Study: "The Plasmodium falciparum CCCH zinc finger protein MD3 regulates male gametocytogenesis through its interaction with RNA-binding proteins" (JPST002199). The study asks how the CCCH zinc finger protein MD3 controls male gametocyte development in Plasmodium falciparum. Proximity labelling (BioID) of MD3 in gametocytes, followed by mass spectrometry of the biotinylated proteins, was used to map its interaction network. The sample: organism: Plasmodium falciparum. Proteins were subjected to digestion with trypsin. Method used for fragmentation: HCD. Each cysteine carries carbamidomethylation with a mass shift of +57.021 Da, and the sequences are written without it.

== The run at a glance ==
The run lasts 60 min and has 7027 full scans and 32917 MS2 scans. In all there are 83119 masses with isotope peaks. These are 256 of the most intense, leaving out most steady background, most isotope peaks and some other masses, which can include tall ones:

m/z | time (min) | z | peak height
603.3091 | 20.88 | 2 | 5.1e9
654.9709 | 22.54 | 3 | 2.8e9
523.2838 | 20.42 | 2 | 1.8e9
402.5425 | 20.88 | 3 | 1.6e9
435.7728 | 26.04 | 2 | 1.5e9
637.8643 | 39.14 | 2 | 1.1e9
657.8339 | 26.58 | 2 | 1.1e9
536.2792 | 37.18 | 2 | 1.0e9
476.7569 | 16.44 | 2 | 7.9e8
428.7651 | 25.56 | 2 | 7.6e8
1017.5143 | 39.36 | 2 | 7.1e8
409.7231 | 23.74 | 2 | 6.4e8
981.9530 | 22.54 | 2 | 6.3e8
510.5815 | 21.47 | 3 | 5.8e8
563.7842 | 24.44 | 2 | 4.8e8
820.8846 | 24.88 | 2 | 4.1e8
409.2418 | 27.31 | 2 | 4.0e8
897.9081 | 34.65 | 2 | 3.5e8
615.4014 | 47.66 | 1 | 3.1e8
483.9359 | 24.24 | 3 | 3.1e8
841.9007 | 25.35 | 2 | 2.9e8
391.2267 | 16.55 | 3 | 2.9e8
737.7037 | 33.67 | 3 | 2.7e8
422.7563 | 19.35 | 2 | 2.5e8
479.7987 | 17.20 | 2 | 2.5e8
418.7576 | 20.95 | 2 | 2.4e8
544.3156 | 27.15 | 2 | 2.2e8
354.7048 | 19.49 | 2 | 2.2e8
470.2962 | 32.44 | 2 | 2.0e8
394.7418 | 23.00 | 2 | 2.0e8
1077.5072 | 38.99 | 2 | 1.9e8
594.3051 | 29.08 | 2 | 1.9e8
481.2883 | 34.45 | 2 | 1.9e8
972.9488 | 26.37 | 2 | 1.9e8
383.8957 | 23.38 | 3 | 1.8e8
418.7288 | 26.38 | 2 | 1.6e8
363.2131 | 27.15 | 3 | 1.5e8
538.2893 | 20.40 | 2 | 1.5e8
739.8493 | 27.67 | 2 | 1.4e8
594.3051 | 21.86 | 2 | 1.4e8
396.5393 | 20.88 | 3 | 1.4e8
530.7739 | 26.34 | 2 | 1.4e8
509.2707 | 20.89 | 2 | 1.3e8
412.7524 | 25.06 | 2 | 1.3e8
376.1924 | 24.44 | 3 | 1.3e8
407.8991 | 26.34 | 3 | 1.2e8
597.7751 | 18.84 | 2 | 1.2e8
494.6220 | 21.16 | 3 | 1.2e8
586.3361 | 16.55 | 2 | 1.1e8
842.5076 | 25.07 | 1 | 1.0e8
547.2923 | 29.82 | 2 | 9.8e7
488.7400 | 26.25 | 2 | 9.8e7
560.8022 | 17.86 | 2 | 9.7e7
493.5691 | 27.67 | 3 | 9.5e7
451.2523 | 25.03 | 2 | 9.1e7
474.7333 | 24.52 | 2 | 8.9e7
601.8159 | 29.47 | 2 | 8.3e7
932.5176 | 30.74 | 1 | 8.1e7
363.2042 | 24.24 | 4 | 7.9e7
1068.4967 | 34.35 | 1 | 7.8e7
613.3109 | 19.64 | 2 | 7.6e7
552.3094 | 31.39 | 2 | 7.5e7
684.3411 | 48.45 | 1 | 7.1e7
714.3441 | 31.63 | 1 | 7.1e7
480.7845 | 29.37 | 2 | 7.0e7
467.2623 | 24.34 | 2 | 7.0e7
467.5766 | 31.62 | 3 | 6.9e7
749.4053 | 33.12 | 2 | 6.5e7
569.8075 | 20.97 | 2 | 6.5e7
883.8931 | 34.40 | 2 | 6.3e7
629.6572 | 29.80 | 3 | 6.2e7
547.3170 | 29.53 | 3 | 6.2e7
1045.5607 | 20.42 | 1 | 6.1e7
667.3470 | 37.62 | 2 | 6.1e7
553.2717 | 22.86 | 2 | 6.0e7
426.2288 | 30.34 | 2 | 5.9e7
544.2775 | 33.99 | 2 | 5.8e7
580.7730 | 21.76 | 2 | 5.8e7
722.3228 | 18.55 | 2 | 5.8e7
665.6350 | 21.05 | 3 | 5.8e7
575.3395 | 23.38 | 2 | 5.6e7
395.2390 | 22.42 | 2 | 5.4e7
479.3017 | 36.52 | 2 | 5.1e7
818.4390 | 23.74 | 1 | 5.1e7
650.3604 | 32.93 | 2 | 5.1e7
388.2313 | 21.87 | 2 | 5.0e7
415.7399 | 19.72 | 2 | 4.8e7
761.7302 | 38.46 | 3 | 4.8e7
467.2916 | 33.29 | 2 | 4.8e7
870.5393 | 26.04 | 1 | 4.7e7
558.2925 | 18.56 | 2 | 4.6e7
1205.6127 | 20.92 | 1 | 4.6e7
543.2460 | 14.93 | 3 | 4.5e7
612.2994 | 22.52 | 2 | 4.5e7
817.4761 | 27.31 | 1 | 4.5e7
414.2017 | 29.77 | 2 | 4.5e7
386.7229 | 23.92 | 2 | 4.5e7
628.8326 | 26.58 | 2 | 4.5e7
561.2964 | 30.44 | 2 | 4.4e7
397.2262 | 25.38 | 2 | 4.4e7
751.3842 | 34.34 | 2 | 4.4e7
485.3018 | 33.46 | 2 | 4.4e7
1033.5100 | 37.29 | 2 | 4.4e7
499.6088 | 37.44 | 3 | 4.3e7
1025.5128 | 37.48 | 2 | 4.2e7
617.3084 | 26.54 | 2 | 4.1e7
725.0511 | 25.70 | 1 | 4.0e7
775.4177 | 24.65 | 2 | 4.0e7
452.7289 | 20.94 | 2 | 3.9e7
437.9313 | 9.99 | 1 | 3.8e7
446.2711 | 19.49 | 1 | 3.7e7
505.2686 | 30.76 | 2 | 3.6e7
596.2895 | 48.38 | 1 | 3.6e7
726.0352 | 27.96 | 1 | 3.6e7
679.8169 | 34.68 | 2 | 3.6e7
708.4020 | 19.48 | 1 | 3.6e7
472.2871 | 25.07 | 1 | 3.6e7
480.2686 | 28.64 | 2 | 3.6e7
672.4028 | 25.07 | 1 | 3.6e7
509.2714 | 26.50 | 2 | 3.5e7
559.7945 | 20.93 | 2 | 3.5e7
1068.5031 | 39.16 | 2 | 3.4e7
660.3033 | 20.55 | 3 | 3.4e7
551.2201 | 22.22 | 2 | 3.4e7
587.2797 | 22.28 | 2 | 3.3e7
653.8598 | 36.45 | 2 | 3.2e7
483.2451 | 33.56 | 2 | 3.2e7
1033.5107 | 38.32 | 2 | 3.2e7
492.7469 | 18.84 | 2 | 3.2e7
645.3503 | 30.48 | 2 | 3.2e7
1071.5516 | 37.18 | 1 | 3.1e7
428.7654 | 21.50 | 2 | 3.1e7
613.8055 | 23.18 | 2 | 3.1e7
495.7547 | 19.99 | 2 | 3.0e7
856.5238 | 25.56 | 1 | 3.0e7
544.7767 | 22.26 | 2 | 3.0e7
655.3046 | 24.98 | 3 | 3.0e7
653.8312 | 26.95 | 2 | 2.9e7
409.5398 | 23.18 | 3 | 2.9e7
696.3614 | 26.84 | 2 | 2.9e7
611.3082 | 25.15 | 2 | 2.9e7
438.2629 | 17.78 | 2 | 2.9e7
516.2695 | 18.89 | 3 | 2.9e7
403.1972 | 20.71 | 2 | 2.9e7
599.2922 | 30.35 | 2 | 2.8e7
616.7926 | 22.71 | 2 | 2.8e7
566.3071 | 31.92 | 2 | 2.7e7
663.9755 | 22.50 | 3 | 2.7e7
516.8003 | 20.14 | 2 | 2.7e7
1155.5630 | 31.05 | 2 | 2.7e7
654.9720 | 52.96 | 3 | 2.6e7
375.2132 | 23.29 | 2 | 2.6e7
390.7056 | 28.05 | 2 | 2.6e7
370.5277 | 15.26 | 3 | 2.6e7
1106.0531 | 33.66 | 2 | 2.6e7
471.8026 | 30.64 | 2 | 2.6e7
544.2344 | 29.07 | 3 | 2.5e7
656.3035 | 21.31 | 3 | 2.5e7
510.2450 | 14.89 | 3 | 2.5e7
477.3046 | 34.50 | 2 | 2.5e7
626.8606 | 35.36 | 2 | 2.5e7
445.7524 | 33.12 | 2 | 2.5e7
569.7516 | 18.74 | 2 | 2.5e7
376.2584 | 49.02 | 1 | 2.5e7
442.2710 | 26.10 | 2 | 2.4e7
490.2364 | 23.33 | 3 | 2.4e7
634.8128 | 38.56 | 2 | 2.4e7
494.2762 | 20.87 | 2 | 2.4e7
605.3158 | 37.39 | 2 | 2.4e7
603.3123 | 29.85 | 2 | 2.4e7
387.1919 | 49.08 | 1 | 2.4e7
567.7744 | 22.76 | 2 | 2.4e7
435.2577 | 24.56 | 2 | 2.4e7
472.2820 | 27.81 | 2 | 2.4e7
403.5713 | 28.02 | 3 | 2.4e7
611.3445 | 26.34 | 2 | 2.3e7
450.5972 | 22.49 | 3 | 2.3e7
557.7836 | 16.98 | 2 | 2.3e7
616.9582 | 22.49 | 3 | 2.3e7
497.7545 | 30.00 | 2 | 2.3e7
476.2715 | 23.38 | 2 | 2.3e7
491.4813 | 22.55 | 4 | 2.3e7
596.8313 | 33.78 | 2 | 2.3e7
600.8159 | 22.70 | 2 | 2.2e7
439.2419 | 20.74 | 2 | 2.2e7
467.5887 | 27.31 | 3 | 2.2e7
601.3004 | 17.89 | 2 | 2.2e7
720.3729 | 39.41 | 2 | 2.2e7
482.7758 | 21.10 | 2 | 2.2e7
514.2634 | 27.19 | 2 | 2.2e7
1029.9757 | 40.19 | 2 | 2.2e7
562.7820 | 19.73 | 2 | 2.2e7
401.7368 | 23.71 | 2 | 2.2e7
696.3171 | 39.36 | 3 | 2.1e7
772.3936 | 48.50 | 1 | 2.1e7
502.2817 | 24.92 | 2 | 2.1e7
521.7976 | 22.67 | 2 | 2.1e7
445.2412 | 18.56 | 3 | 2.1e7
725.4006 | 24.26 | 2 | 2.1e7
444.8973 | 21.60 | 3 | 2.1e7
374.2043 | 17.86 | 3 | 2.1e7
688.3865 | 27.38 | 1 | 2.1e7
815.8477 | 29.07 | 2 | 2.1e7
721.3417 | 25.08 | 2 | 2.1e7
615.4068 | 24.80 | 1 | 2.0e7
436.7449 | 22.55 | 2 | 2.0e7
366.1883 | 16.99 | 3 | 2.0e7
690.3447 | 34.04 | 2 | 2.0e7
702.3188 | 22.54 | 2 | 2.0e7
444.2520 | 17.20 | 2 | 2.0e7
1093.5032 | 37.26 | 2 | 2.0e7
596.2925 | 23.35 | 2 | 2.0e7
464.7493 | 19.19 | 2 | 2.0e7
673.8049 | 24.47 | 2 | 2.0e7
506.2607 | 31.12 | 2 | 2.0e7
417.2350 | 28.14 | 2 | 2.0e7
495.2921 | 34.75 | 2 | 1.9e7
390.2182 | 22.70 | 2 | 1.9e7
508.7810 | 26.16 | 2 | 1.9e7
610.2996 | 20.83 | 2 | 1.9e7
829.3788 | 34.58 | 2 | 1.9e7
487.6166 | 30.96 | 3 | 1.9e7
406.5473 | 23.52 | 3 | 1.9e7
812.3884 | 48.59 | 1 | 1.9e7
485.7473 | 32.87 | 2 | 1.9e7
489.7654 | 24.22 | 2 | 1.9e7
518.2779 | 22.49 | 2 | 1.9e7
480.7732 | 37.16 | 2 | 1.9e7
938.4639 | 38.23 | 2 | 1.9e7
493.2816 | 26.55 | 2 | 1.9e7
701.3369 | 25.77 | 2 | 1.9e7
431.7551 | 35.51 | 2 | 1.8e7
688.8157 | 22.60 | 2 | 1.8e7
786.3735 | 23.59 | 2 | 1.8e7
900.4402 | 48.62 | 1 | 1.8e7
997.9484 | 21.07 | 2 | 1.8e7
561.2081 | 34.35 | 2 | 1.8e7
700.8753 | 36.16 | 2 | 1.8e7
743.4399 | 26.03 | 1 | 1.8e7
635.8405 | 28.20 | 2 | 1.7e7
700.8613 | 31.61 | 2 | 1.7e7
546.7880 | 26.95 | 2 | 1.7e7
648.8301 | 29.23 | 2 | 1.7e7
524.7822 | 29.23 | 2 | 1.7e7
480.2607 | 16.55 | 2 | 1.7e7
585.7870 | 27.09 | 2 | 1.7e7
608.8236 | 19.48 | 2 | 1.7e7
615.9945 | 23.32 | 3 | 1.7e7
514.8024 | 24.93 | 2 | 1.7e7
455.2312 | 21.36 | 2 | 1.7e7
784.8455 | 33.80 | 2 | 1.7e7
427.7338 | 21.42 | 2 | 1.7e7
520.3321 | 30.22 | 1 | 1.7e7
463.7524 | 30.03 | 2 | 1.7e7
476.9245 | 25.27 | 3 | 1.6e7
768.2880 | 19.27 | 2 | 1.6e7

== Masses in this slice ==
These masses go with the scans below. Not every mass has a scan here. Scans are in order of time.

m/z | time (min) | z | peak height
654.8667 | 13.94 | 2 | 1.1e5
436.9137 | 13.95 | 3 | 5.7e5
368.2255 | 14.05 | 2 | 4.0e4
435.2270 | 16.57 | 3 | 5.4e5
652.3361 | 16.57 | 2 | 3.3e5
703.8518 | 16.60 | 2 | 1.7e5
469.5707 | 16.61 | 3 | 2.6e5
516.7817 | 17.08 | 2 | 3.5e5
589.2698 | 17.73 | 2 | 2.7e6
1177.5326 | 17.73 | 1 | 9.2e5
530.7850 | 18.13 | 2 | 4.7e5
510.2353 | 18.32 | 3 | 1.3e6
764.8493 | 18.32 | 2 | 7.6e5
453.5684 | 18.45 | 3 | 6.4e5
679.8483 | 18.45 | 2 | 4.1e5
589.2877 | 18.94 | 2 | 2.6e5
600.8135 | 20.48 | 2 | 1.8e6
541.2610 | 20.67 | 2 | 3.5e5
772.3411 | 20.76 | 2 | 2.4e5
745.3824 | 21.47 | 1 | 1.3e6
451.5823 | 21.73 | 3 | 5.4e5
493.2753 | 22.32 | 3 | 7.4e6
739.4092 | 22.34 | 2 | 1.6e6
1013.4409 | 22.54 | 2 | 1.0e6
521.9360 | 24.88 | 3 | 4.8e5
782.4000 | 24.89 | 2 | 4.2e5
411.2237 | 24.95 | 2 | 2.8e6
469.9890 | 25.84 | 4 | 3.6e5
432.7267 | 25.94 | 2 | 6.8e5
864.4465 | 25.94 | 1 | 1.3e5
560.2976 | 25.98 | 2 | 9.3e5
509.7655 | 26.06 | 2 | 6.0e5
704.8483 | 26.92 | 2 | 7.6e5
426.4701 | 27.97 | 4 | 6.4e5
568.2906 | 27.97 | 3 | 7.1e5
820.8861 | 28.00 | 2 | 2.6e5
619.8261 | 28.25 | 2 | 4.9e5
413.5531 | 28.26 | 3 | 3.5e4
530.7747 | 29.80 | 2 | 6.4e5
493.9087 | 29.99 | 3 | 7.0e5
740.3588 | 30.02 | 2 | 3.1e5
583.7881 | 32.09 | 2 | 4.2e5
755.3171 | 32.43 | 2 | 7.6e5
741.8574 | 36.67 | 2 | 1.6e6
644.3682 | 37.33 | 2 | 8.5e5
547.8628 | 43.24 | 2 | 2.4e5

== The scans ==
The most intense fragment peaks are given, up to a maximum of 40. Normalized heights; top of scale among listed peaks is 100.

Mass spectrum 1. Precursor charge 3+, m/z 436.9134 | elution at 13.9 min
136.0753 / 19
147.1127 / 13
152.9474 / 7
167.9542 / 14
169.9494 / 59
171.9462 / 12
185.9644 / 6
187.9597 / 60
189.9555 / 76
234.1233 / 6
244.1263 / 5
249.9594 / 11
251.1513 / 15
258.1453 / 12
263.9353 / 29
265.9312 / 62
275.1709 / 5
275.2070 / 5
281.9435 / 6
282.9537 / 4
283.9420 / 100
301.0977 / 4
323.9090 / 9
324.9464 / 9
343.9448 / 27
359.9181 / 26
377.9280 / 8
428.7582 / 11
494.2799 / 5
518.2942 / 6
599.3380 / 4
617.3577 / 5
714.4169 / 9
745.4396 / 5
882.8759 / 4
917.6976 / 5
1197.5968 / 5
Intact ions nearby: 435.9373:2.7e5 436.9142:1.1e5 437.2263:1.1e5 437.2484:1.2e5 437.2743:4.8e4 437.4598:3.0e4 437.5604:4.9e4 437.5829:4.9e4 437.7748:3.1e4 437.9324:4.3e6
Peak labels: 147.11 [y1], 275.17 [y2], 518.29 [y4], 617.36 [y5], 714.42 [y6], 251.15 [b2], 494.28 [b5], 258.15 [y2-17]
Top hit: LHSGVTPVKDQK
Conf.: 90%

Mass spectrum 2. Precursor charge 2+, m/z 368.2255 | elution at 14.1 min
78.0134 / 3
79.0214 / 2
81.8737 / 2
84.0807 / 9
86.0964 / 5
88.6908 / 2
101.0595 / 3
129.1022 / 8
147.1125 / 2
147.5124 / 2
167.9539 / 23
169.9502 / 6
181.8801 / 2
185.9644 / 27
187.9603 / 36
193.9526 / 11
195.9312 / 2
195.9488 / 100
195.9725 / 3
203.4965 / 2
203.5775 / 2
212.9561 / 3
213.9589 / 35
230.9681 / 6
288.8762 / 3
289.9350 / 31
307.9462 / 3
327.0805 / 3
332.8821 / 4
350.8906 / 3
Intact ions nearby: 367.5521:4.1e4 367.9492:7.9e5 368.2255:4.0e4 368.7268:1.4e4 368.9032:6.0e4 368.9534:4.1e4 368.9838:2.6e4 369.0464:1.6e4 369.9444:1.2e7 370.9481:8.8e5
Peak labels: no assignments
Top hit: no peptide assigned

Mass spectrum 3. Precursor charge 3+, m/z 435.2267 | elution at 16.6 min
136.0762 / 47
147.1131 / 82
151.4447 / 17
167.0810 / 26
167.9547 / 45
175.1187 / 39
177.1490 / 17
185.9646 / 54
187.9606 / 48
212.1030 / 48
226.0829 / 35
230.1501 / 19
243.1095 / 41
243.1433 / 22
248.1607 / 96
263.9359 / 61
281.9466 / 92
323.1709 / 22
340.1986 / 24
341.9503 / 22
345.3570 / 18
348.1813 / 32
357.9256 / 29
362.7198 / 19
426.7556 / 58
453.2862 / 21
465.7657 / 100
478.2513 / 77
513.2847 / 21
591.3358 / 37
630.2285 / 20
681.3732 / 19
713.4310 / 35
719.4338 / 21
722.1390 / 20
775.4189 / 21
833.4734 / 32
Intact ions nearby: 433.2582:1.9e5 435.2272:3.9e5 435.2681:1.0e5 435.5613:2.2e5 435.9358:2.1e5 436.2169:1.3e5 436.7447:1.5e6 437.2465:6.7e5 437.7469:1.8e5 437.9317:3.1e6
Peak labels: 147.11 [y1], 248.16 [y2], 478.25 [y4], 591.34 [y5], 719.43 [y6], 833.47 [y7], 465.77 [y8^2+], 243.11 [b2], 230.15 [y2-18], 226.08 [b2-17], 340.20 [internal PNK], 453.29 [internal PNKI]
Top hit: NQMPNKITETK
Conf.: 99%

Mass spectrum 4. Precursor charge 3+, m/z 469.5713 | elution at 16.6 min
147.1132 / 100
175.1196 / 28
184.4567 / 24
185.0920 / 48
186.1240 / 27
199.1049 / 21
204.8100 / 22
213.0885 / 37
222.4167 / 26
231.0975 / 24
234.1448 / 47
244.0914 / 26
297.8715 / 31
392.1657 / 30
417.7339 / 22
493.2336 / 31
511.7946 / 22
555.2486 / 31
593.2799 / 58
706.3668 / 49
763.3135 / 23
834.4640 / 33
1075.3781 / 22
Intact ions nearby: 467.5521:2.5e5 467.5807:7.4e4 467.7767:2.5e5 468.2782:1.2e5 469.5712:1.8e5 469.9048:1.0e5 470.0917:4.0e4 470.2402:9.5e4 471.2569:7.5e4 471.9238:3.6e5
Peak labels: 147.11 [y1], 234.14 [y2], 593.28 [y5], 706.37 [y6], 834.46 [y7], 417.73 [y7^2+], 231.10 [b2], 213.09 [b2-18], 555.25 [b5-18], 244.09 [internal EN]
Top hit: ETENVKITEESK
Conf.: 99%

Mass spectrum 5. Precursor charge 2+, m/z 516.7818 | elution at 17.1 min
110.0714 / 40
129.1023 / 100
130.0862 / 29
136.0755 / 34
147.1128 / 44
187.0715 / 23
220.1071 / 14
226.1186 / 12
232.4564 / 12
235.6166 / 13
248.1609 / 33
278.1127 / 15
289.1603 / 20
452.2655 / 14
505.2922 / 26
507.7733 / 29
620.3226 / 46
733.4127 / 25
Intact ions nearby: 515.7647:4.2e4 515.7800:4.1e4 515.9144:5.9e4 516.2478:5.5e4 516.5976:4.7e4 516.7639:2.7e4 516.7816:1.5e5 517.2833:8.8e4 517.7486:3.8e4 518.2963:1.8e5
Peak labels: 147.11 [y1], 248.16 [y2], 505.29 [y4], 620.32 [y5], 733.41 [y6], 452.27 [y8^2+], 187.07 [b2], 129.10 [y1-18], 130.09 [y1-17], 507.77 [precursor-18^2+]
Top hit: EGLIDKETK
Conf.: 99%

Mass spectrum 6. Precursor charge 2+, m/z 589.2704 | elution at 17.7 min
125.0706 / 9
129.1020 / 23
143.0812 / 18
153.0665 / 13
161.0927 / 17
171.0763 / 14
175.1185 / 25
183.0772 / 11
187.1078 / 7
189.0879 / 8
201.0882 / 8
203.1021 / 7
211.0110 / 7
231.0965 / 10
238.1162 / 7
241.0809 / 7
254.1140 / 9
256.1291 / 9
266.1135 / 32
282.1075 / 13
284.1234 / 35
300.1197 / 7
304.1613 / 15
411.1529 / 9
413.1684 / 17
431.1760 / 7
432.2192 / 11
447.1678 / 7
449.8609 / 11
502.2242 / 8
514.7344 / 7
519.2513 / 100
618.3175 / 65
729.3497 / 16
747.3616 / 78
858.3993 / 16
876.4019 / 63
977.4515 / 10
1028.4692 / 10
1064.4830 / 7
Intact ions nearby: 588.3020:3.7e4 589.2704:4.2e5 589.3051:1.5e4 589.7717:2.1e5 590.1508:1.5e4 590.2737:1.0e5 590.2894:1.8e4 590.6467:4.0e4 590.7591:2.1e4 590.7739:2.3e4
Peak labels: 175.12 [y1], 304.16 [y2], 432.22 [y3], 519.25 [y4], 618.32 [y5], 747.36 [y6], 876.40 [y7], 977.45 [y8], 1064.48 [y9], 201.09 [b2], 431.18 [b4], 502.22 [y4-17], 729.35 [y6-18], 858.40 [y7-18], 183.08 [b2-18], 284.12 [b3-18], 413.17 [b4-18], 161.09 [internal ST-28], 171.08 [internal ST-18], 187.11 [internal VS], 189.09 [internal ST], 203.10 [internal TE-28], 231.10 [internal TE], 447.17 [internal STEE]
Top hit: (+42.01)-ASTEEVSQER
Conf.: 99%

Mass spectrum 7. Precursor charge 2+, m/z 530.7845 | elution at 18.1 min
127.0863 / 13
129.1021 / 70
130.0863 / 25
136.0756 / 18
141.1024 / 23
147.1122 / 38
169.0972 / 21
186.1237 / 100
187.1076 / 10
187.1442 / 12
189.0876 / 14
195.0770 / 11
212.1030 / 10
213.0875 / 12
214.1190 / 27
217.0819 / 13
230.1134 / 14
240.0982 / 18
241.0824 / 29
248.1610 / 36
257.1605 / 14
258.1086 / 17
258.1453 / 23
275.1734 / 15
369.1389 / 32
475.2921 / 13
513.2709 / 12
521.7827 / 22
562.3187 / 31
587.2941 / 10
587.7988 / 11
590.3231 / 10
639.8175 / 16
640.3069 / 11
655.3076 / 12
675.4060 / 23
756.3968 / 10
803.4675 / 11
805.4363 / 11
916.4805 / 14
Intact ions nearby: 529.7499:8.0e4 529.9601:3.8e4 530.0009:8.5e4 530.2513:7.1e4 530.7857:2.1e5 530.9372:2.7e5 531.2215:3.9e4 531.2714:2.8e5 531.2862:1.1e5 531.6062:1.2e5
Peak labels: 147.11 [y1], 275.17 [y2], 475.29 [y4], 562.32 [y5], 675.41 [y6], 803.47 [y7], 258.11 [b2], 129.10 [y1-18], 130.09 [y1-17], 257.16 [y2-18], 258.15 [y2-17], 240.10 [b2-18], 241.08 [b2-17], 369.14 [b3-17], 655.31 [b6-18], 230.11 [a2], 521.78 [precursor-18^2+]
Top hit: QEQLSSIQK
Conf.: 99%

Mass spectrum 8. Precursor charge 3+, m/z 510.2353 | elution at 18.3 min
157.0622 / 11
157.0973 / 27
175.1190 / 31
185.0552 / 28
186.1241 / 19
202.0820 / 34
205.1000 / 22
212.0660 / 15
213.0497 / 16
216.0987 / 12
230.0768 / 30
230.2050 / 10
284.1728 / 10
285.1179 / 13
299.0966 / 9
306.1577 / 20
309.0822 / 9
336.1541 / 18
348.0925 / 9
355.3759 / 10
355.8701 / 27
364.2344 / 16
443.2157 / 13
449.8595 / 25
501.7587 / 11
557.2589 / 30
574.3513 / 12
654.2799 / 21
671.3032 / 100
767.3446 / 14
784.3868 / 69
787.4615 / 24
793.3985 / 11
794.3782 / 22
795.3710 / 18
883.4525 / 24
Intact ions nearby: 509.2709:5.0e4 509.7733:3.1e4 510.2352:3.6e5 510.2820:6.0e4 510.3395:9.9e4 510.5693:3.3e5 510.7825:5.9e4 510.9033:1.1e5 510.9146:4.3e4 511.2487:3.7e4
Peak labels: 175.12 [y1], 306.16 [y2], 443.22 [y3], 557.26 [y4], 671.30 [y5], 336.15 [y5^2+], 784.39 [y6], 883.45 [y7], 230.08 [b2], 654.28 [y5-17], 212.07 [b2-18], 213.05 [b2-17], 202.08 [a2], 216.10 [internal NT]
Top hit: DNTNSNVINNHMR
Conf.: 99%

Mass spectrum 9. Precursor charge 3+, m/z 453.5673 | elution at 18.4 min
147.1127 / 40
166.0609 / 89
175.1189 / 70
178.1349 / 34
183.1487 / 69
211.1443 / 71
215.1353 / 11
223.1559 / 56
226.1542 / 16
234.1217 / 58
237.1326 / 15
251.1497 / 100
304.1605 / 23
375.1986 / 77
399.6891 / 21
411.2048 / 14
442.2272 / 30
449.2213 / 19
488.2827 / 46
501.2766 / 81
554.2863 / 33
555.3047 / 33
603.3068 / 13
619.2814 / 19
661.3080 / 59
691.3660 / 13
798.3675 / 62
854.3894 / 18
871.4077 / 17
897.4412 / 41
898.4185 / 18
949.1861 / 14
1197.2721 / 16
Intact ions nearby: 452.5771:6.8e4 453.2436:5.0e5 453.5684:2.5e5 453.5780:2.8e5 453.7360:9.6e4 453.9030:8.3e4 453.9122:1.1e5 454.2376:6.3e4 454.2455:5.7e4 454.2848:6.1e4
Peak labels: 175.12 [y1], 304.16 [y2], 375.20 [y3], 488.28 [y4], 603.31 [y5], 226.15 [b2], 442.23 [b4], 555.30 [b5], 871.41 [b8], 854.39 [b8-17]
Top hit: KPSEINSDIAER
Conf.: 99%

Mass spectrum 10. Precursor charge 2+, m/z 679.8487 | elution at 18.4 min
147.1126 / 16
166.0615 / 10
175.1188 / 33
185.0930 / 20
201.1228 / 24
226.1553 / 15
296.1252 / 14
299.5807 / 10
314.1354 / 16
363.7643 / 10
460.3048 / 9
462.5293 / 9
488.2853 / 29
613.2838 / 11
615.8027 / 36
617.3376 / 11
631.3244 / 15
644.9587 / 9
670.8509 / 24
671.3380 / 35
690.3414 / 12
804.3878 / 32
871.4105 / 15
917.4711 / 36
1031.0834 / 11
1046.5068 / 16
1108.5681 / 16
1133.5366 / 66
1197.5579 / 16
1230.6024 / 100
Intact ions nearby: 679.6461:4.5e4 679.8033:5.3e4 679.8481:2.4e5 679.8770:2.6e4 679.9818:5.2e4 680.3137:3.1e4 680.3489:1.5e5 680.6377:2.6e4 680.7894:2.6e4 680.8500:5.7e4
The same neutral mass as scan 9, in a different charge state and at about the same time. Shared peaks include that scan's b2, b8, y1 and y4.
Peak labels: 175.12 [y1], 488.29 [y4], 690.34 [y6], 804.39 [y7], 917.47 [y8], 1046.51 [y9], 1133.54 [y10], 1230.60 [y11], 615.80 [y11^2+], 226.16 [b2], 871.41 [b8], 670.85 [precursor-18^2+], 671.34 [precursor-17^2+], 185.09 [internal PS], 296.13 [internal PSE-18], 314.14 [internal PSE]
Top hit: KPSEINSDIAER
Conf.: 99%

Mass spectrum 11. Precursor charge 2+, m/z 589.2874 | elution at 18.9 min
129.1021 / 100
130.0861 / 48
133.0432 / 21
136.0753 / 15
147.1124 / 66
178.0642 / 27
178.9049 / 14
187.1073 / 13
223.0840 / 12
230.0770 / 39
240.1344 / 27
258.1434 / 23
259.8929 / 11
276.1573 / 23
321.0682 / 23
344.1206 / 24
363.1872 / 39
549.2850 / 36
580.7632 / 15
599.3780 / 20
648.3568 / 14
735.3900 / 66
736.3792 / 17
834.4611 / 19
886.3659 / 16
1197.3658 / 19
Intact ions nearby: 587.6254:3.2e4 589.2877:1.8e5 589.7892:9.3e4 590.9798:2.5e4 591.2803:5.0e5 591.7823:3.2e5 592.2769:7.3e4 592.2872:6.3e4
Peak labels: 147.11 [y1], 276.16 [y2], 363.19 [y3], 549.29 [y5], 648.36 [y6], 735.39 [y7], 834.46 [y8], 230.08 [b2], 344.12 [b3], 129.10 [y1-18], 130.09 [y1-17], 258.14 [y2-18], 187.11 [internal VS]
Top hit: NDNVSVSVSEK
Conf.: 99%

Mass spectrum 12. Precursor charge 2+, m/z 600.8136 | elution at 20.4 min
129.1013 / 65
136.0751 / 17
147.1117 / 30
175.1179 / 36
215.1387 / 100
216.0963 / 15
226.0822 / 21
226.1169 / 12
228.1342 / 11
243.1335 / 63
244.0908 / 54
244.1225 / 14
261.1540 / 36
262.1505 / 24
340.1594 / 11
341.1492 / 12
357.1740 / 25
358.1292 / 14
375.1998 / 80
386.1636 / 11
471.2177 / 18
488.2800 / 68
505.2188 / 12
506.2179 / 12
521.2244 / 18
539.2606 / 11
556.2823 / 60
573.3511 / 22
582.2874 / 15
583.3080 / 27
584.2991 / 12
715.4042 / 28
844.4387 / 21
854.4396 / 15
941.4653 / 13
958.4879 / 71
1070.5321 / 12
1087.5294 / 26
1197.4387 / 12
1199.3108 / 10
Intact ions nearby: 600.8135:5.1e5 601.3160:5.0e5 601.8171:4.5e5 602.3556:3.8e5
Peak labels: 147.11 [y1], 261.15 [y2], 375.20 [y3], 488.28 [y4], 715.40 [y6], 844.44 [y7], 958.49 [y8], 1087.53 [y9], 243.13 [b2], 357.17 [b3], 129.10 [y1-18], 941.47 [y8-17], 215.14 [a2], 216.10 [internal EN-28], 226.08 [internal EN-18], 228.13 [internal NI], 244.09 [internal EN], 471.22 [internal NENI]
Top hit: IENENIINNK
Conf.: 99%

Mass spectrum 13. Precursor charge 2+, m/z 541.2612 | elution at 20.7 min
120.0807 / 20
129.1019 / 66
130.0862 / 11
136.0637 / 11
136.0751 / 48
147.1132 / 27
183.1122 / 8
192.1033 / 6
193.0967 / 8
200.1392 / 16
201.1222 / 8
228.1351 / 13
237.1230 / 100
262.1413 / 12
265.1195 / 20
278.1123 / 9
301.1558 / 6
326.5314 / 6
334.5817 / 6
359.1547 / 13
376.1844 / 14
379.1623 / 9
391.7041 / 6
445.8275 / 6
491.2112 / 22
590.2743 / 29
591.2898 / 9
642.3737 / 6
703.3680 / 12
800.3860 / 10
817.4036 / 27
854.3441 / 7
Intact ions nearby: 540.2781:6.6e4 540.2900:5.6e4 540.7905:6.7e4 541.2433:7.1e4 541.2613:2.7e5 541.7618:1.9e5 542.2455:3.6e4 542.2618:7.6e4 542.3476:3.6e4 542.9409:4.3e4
Peak labels: 147.11 [y1], 262.14 [y2], 376.18 [y3], 491.21 [y4], 590.27 [y5], 703.37 [y6], 817.40 [y7], 265.12 [b2], 379.16 [b3], 129.10 [y1-18], 130.09 [y1-17], 359.15 [y3-17], 800.39 [y7-17], 237.12 [a2], 200.14 [internal NI-28], 228.14 [internal NI], 278.11 [internal YN], 136.08 [imm(Y)]
Top hit: TYNIVDNDK
Conf.: 99%

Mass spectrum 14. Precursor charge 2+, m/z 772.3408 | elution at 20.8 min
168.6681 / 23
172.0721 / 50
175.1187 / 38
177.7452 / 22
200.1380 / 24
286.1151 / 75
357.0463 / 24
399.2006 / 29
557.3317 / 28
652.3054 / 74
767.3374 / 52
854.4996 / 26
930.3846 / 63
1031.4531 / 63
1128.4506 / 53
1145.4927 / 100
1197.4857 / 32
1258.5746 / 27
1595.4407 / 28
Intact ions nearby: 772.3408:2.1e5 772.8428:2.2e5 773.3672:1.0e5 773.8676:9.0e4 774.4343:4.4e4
Peak labels: 175.12 [y1], 652.31 [y5], 767.34 [y6], 930.38 [y7], 1031.45 [y8], 1145.49 [y9], 1258.57 [y10], 172.07 [b2], 286.12 [b3], 399.20 [b4], 1128.45 [y9-17]
Top hit: NGNINTYDAYNER
Conf.: 99%

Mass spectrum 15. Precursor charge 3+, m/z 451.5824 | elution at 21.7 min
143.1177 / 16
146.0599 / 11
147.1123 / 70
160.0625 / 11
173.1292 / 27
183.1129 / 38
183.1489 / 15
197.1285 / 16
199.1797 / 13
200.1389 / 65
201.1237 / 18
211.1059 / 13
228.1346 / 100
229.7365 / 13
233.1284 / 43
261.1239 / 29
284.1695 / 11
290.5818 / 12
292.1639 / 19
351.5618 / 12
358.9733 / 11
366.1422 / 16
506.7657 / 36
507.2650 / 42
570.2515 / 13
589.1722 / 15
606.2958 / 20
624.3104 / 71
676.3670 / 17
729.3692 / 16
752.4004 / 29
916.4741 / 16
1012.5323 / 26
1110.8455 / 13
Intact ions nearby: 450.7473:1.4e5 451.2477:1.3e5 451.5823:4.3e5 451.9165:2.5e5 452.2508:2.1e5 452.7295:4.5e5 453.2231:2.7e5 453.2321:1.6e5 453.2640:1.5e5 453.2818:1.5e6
Peak labels: 147.11 [y1], 284.17 [y2], 624.31 [y5], 752.40 [y6], 1012.53 [y8], 506.77 [y8^2+], 228.13 [b2], 606.30 [y5-18], 211.11 [b2-17], 200.14 [a2], 233.13 [internal PY-28], 261.12 [internal PY], 292.16 [internal YK], 507.27 [y8^2+ 13C]
Top hit: INIPYKPNEHK
Conf.: 99%

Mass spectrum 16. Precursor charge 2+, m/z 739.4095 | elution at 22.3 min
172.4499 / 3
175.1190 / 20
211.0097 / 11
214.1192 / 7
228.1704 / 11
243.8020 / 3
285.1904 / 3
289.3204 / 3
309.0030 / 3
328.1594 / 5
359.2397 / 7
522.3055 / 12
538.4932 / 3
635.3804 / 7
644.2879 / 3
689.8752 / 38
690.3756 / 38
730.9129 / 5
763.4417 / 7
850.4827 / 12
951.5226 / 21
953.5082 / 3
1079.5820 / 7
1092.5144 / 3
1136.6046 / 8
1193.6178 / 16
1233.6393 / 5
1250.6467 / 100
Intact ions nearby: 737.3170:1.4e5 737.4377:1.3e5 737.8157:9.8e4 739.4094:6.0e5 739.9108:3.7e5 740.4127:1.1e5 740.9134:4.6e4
Peak labels: 175.12 [y1], 359.24 [y3], 522.31 [y4], 635.38 [y5], 763.44 [y6], 850.48 [y7], 951.52 [y8], 1079.58 [y9], 1136.60 [y10], 1193.62 [y11], 1250.65 [y12], 689.88 [y13^2+], 228.17 [b2], 285.19 [b3], 690.38 [y13^2+ 13C]
Top hit: VKGGGQTSQIYAIR
Conf.: 99%

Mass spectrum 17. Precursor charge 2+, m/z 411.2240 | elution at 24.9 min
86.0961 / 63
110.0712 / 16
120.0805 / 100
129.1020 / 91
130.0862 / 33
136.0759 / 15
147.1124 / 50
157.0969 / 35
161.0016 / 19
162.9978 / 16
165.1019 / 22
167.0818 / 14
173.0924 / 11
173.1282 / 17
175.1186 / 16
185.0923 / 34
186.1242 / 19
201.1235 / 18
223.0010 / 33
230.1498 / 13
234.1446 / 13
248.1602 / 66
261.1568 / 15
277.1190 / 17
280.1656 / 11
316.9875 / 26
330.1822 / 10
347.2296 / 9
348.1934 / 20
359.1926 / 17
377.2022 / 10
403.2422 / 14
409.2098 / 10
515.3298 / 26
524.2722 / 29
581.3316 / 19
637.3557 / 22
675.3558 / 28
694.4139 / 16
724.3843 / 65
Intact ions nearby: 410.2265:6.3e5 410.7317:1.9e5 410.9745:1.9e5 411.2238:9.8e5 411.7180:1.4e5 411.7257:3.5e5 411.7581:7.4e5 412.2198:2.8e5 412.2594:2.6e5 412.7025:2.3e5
Peak labels: 147.11 [y1], 248.16 [y2], 377.20 [y3], 524.27 [y4], 637.36 [y5], 724.38 [y6], 185.09 [b2], 129.10 [y1-18], 130.09 [y1-17], 230.15 [y2-18], 359.19 [y3-18], 167.08 [b2-18], 280.17 [b3-18], 157.10 [a2], 173.13 [internal SI-28], 201.12 [internal SI], 277.12 [internal FE], 330.18 [internal SIF-18], 348.19 [internal SIF], 86.10 [imm(L/I)], 120.08 [imm(F)]
Top hit: PSIFETK
Conf.: 99%

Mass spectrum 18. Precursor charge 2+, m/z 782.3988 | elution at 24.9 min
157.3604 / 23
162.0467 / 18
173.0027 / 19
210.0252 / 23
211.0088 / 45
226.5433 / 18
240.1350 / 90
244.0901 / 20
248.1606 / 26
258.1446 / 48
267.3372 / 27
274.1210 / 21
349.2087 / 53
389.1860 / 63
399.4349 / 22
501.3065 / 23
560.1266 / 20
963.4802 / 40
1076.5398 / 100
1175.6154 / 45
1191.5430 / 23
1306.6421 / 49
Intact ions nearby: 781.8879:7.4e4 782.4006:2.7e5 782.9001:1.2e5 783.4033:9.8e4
Peak labels: 248.16 [y2], 349.21 [y3], 1076.54 [y9], 1175.62 [y10], 258.14 [b2], 389.19 [b3], 240.14 [b2-18]
Top hit: EKMVLNEEEITTK
Conf.: 99%

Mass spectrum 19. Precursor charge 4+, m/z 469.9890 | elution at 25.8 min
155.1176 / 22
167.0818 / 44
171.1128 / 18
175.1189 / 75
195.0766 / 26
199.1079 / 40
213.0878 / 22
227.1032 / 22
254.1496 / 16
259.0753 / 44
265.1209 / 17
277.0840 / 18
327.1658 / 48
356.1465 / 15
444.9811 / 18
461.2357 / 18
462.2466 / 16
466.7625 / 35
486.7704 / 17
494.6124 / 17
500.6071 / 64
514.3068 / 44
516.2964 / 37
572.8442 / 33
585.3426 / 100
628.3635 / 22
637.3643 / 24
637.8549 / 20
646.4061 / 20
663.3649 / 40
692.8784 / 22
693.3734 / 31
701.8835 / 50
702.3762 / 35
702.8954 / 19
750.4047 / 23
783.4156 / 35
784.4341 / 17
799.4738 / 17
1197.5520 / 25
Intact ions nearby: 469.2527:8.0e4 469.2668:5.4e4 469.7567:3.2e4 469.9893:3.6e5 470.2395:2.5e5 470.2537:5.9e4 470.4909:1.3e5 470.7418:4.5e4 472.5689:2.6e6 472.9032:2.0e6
Peak labels: 175.12 [y1], 466.76 [y7^2+], 516.30 [y8^2+], 572.84 [y9^2+], 637.36 [y10^2+], 701.88 [y11^2+], 750.40 [y12^2+], 500.61 [y12^3+], 277.08 [b2], 628.36 [y10-18^2+], 692.88 [y11-18^2+], 693.37 [y11-17^2+], 213.09 [b2-64], 259.08 [b2-18], 356.15 [internal PEE]
Top hit: EM(+15.99)TPEEIVNSRPFRR
Conf.: 99%

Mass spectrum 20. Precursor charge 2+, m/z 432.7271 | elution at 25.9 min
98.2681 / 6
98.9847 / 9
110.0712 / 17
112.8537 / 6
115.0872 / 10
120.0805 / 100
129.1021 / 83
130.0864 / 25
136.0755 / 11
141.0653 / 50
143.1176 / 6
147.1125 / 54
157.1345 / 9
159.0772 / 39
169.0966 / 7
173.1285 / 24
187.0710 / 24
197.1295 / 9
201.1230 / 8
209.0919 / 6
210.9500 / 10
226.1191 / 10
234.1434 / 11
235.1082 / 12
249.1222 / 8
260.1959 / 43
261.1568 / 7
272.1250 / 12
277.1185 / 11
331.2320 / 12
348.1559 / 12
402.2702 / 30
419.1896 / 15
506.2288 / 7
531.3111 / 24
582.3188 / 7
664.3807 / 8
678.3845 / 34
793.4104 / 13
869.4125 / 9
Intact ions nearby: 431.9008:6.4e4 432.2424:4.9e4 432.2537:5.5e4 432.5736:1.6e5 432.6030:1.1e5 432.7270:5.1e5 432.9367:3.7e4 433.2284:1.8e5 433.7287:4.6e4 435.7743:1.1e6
Peak labels: 147.11 [y1], 260.20 [y2], 331.23 [y3], 402.27 [y4], 531.31 [y5], 678.38 [y6], 793.41 [y7], 187.07 [b2], 129.10 [y1-18], 130.09 [y1-17], 159.08 [a2], 249.12 [internal FE-28], 272.13 [internal EAA], 277.12 [internal FE], 348.16 [internal FEA], 419.19 [internal FEAA], 120.08 [imm(F)]
Top hit: ADFEAALK
Conf.: 99%

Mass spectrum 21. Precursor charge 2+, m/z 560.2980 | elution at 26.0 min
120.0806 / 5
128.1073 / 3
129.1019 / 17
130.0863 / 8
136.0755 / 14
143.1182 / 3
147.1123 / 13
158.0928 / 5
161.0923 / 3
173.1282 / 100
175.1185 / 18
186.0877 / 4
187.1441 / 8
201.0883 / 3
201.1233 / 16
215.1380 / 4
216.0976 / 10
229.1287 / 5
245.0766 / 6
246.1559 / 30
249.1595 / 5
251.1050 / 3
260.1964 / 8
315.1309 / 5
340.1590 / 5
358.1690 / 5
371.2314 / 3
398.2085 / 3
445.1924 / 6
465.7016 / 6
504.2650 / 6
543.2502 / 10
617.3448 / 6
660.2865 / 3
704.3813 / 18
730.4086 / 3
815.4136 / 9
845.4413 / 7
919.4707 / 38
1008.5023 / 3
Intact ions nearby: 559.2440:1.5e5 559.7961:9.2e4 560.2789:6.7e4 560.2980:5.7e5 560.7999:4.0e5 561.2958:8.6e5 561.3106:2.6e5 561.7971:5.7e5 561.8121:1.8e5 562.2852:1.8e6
Peak labels: 147.11 [y1], 260.20 [y2], 504.27 [y4], 617.34 [y5], 704.38 [y6], 919.47 [y8], 201.12 [b2], 129.10 [y1-18], 130.09 [y1-17], 371.23 [y3-18], 815.41 [y7-17], 173.13 [a2], 216.10 [internal SQ], 245.08 [internal DE], 445.19 [internal SIDE]
Top hit: SISQSIDEIK
Conf.: 99%

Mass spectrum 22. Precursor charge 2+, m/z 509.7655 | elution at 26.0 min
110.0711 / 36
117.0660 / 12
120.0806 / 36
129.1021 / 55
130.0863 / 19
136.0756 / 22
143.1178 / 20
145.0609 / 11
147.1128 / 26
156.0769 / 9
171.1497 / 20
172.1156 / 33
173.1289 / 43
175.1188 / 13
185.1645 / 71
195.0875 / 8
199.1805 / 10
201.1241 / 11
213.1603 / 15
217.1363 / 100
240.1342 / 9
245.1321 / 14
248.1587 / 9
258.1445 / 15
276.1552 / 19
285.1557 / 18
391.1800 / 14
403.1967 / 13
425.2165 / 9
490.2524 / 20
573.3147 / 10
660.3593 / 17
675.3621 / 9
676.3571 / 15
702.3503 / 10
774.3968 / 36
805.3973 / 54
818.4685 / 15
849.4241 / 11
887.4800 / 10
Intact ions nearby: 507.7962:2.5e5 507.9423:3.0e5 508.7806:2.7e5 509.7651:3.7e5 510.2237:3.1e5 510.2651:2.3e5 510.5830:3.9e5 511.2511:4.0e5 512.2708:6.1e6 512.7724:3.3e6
Peak labels: 147.11 [y1], 276.16 [y2], 391.18 [y3], 490.25 [y4], 660.36 [y6], 774.40 [y7], 887.48 [y8], 245.13 [b2], 129.10 [y1-18], 130.09 [y1-17], 258.14 [y2-18], 217.14 [a2], 285.16 [internal LNG]
Top hit: MLNGIVDEK
Conf.: 99%

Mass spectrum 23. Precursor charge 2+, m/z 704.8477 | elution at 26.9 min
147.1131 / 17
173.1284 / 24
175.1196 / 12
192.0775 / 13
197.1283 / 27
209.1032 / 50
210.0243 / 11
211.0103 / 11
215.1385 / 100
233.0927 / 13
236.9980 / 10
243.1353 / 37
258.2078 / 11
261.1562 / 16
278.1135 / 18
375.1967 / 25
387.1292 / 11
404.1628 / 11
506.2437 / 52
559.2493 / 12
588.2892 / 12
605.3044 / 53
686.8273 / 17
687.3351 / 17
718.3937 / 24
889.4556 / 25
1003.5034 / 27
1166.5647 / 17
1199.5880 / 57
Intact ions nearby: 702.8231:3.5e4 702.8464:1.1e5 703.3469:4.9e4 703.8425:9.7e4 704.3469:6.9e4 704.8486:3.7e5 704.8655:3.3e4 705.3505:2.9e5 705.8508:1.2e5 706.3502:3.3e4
Peak labels: 147.11 [y1], 261.16 [y2], 375.20 [y3], 506.24 [y4], 605.30 [y5], 718.39 [y6], 889.46 [y8], 1003.50 [y9], 1166.56 [y10], 243.14 [b2], 588.29 [y5-17], 559.25 [b5-18], 215.14 [a2], 278.11 [internal YN]
Top hit: ELYNGNIVMNNK
Conf.: 99%

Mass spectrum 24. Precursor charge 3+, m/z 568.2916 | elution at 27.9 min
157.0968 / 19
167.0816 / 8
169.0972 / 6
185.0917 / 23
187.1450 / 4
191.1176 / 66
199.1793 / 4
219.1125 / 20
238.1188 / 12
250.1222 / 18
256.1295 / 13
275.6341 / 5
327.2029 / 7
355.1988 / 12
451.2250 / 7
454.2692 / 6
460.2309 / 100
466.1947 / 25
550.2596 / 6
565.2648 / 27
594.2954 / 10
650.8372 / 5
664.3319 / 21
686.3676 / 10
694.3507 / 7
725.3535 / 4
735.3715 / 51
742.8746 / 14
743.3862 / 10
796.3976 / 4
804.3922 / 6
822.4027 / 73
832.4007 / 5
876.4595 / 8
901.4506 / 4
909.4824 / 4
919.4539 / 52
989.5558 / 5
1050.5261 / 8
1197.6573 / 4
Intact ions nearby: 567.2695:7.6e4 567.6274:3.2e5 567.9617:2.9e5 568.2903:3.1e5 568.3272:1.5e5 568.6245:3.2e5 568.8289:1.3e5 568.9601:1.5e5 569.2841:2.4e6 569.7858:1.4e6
Peak labels: 735.37 [y6], 1050.53 [y9], 594.30 [y10^2+], 650.84 [y11^2+], 694.35 [y12^2+], 742.87 [y13^2+], 219.11 [b2], 191.12 [a2], 550.26 [internal PSLHD]
Top hit: AFPSLHDVTNMQSKK
Conf.: 90%

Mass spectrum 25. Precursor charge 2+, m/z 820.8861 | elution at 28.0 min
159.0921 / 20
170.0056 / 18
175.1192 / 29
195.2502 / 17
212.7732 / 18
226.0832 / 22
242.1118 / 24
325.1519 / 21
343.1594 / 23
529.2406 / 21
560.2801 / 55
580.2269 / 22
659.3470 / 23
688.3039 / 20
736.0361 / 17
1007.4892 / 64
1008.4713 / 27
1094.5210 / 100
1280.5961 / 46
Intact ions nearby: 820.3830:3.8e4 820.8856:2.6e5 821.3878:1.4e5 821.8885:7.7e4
Peak labels: no assignments
Top hit: not identified

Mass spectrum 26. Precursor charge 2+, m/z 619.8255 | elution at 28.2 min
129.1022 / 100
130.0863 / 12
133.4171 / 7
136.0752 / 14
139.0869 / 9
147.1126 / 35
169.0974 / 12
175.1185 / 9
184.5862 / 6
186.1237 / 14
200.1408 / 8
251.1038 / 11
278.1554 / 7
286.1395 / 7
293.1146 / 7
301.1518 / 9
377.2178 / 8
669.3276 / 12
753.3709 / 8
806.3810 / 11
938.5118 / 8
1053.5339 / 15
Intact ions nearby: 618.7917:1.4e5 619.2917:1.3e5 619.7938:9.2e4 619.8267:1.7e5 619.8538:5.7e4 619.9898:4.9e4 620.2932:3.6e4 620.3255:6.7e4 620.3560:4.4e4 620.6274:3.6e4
Peak labels: 147.11 [y1], 278.16 [y2], 377.22 [y3], 669.33 [y5], 938.51 [y8], 1053.53 [y9], 186.12 [b2], 301.15 [b3], 129.10 [y1-18], 130.09 [y1-17], 169.10 [b2-17], 286.14 [internal DGL], 293.11 [internal YE], 136.08 [imm(Y)]
Top hit: GKDGLVYEVMK
Conf.: 99%

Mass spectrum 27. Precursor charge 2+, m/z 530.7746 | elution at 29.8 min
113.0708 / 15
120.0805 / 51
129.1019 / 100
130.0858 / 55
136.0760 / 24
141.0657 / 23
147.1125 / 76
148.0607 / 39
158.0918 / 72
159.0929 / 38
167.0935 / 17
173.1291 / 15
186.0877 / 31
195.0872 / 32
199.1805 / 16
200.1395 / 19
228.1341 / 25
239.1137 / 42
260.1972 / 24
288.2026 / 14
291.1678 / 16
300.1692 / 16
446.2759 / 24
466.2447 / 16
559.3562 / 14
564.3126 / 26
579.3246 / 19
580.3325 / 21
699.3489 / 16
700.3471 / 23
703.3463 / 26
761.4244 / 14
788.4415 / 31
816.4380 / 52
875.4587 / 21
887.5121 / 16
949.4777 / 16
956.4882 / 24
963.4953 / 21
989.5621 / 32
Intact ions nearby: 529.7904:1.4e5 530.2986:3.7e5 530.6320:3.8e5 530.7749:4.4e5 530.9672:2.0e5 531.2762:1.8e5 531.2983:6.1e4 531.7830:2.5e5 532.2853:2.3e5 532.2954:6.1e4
Peak labels: 147.11 [y1], 260.20 [y2], 446.28 [y3], 559.36 [y4], 761.42 [y6], 875.46 [y7], 186.09 [b2], 129.10 [y1-18], 130.09 [y1-17], 158.09 [a2], 159.09 [imm(W)]
Top hit: NANDSLWLK
Conf.: 99%

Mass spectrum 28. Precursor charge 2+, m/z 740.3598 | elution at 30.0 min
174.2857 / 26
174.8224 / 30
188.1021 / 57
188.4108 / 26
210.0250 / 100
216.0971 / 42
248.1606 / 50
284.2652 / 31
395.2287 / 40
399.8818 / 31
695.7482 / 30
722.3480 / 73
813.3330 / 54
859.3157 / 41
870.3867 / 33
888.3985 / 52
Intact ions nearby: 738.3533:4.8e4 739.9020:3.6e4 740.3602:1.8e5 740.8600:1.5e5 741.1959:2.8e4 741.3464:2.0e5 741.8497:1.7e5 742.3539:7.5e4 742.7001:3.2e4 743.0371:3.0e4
Peak labels: 248.16 [y2], 395.23 [y3], 216.10 [b2], 859.32 [b7], 188.10 [a2]
Top hit: NTFEDDHIIFTK
Conf.: 90%

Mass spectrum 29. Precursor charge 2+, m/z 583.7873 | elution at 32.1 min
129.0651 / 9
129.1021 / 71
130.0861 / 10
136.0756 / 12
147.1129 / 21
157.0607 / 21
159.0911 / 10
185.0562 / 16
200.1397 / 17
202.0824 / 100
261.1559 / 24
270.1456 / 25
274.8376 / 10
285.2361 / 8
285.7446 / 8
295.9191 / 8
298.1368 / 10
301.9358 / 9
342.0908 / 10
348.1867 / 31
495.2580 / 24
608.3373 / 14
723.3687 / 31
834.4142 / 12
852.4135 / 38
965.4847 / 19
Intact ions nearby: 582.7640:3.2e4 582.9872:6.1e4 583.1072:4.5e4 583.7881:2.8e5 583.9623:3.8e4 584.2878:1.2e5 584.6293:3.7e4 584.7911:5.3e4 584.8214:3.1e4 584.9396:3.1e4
Peak labels: 147.11 [y1], 261.16 [y2], 348.19 [y3], 495.26 [y4], 608.34 [y5], 723.37 [y6], 852.41 [y7], 965.48 [y8], 202.08 [b2], 129.10 [y1-18], 130.09 [y1-17], 834.41 [y7-18], 185.06 [b2-17], 298.14 [b3-17]
Top hit: SNIEDIFSNK
Conf.: 99%

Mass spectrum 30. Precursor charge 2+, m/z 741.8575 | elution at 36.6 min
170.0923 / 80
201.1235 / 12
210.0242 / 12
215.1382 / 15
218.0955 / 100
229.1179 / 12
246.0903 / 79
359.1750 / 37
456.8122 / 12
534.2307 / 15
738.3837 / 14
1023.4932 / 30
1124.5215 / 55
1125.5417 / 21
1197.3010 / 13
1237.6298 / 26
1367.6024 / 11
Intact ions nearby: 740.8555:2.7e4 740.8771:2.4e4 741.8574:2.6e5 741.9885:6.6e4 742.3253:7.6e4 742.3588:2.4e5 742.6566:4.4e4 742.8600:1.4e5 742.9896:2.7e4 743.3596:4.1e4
Peak labels: 738.38 [y6], 1023.49 [y9], 1237.63 [y11], 246.09 [b2], 359.18 [b3], 218.10 [a2], 215.14 [internal IT]
Top hit: NMITGNNFMDVVK
Conf.: 90%

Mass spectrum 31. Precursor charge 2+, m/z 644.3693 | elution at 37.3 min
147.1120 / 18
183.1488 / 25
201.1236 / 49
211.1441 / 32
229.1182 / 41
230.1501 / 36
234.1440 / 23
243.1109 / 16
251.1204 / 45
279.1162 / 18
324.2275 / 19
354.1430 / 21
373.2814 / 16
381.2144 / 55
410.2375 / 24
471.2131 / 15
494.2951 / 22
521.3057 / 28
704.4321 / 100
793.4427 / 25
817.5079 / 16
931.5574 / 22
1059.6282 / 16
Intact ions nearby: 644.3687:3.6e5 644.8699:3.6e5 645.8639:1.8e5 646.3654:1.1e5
Peak labels: 147.11 [y1], 234.14 [y2], 381.21 [y3], 494.30 [y4], 704.43 [y6], 817.51 [y7], 931.56 [y8], 1059.63 [y9], 229.12 [b2], 471.21 [b4], 521.31 [y9-18^2+], 201.12 [a2], 183.15 [internal LP-28], 211.14 [internal LP], 324.23 [internal LPL]
Top hit: VEQNLPLIFSK
Conf.: 99%

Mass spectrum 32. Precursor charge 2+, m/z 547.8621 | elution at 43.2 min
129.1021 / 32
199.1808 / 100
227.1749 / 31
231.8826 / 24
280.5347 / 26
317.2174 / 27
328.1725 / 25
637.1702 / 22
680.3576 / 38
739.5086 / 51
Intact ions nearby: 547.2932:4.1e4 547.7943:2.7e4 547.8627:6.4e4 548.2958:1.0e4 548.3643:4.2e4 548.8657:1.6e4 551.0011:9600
Peak labels: 317.22 [y3], 739.51 [y7], 227.17 [b2], 129.10 [y1-18], 199.18 [a2]
Top hit: LLEPVLLLGK
Conf.: 85%

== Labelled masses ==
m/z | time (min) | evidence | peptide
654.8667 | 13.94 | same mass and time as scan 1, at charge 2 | LHSGVTPVKDQK
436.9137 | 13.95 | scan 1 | LHSGVTPVKDQK
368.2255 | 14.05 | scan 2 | unknown
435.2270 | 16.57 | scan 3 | NQMPNKITETK
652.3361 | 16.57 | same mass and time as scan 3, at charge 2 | NQMPNKITETK
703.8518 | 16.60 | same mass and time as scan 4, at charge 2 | ETENVKITEESK
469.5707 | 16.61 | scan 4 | ETENVKITEESK
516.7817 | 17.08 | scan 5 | EGLIDKETK
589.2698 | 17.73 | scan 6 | (+42.01)-ASTEEVSQER
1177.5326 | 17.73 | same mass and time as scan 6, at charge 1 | (+42.01)-ASTEEVSQER
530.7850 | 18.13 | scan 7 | QEQLSSIQK
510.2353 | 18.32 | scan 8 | DNTNSNVINNHMR
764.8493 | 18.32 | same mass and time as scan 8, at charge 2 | DNTNSNVINNHMR
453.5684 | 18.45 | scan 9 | KPSEINSDIAER
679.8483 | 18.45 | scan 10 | KPSEINSDIAER
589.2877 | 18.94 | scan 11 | NDNVSVSVSEK
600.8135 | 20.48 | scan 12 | IENENIINNK
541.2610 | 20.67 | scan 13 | TYNIVDNDK
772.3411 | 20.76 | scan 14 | NGNINTYDAYNER
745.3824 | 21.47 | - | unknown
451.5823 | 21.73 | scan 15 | INIPYKPNEHK
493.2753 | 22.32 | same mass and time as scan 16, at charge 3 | VKGGGQTSQIYAIR
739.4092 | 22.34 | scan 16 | VKGGGQTSQIYAIR
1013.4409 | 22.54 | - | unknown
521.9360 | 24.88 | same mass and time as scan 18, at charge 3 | EKMVLNEEEITTK
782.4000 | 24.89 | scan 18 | EKMVLNEEEITTK
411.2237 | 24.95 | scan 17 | PSIFETK
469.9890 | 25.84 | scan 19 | EM(+15.99)TPEEIVNSRPFRR
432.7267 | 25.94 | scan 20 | ADFEAALK
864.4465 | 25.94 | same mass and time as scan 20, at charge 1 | ADFEAALK
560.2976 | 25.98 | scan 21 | SISQSIDEIK
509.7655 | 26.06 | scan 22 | MLNGIVDEK
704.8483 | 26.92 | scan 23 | ELYNGNIVMNNK
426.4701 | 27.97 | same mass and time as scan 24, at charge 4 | AFPSLHDVTNMQSKK
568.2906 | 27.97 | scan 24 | AFPSLHDVTNMQSKK
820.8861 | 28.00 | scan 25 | unknown
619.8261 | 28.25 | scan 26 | GKDGLVYEVMK
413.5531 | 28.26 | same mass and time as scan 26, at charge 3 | GKDGLVYEVMK
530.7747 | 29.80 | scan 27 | NANDSLWLK
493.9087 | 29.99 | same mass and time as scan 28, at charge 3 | NTFEDDHIIFTK
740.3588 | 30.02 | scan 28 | NTFEDDHIIFTK
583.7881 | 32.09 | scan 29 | SNIEDIFSNK
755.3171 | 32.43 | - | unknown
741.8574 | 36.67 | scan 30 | NMITGNNFMDVVK
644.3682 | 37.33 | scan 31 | VEQNLPLIFSK
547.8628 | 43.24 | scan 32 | LLEPVLLLGK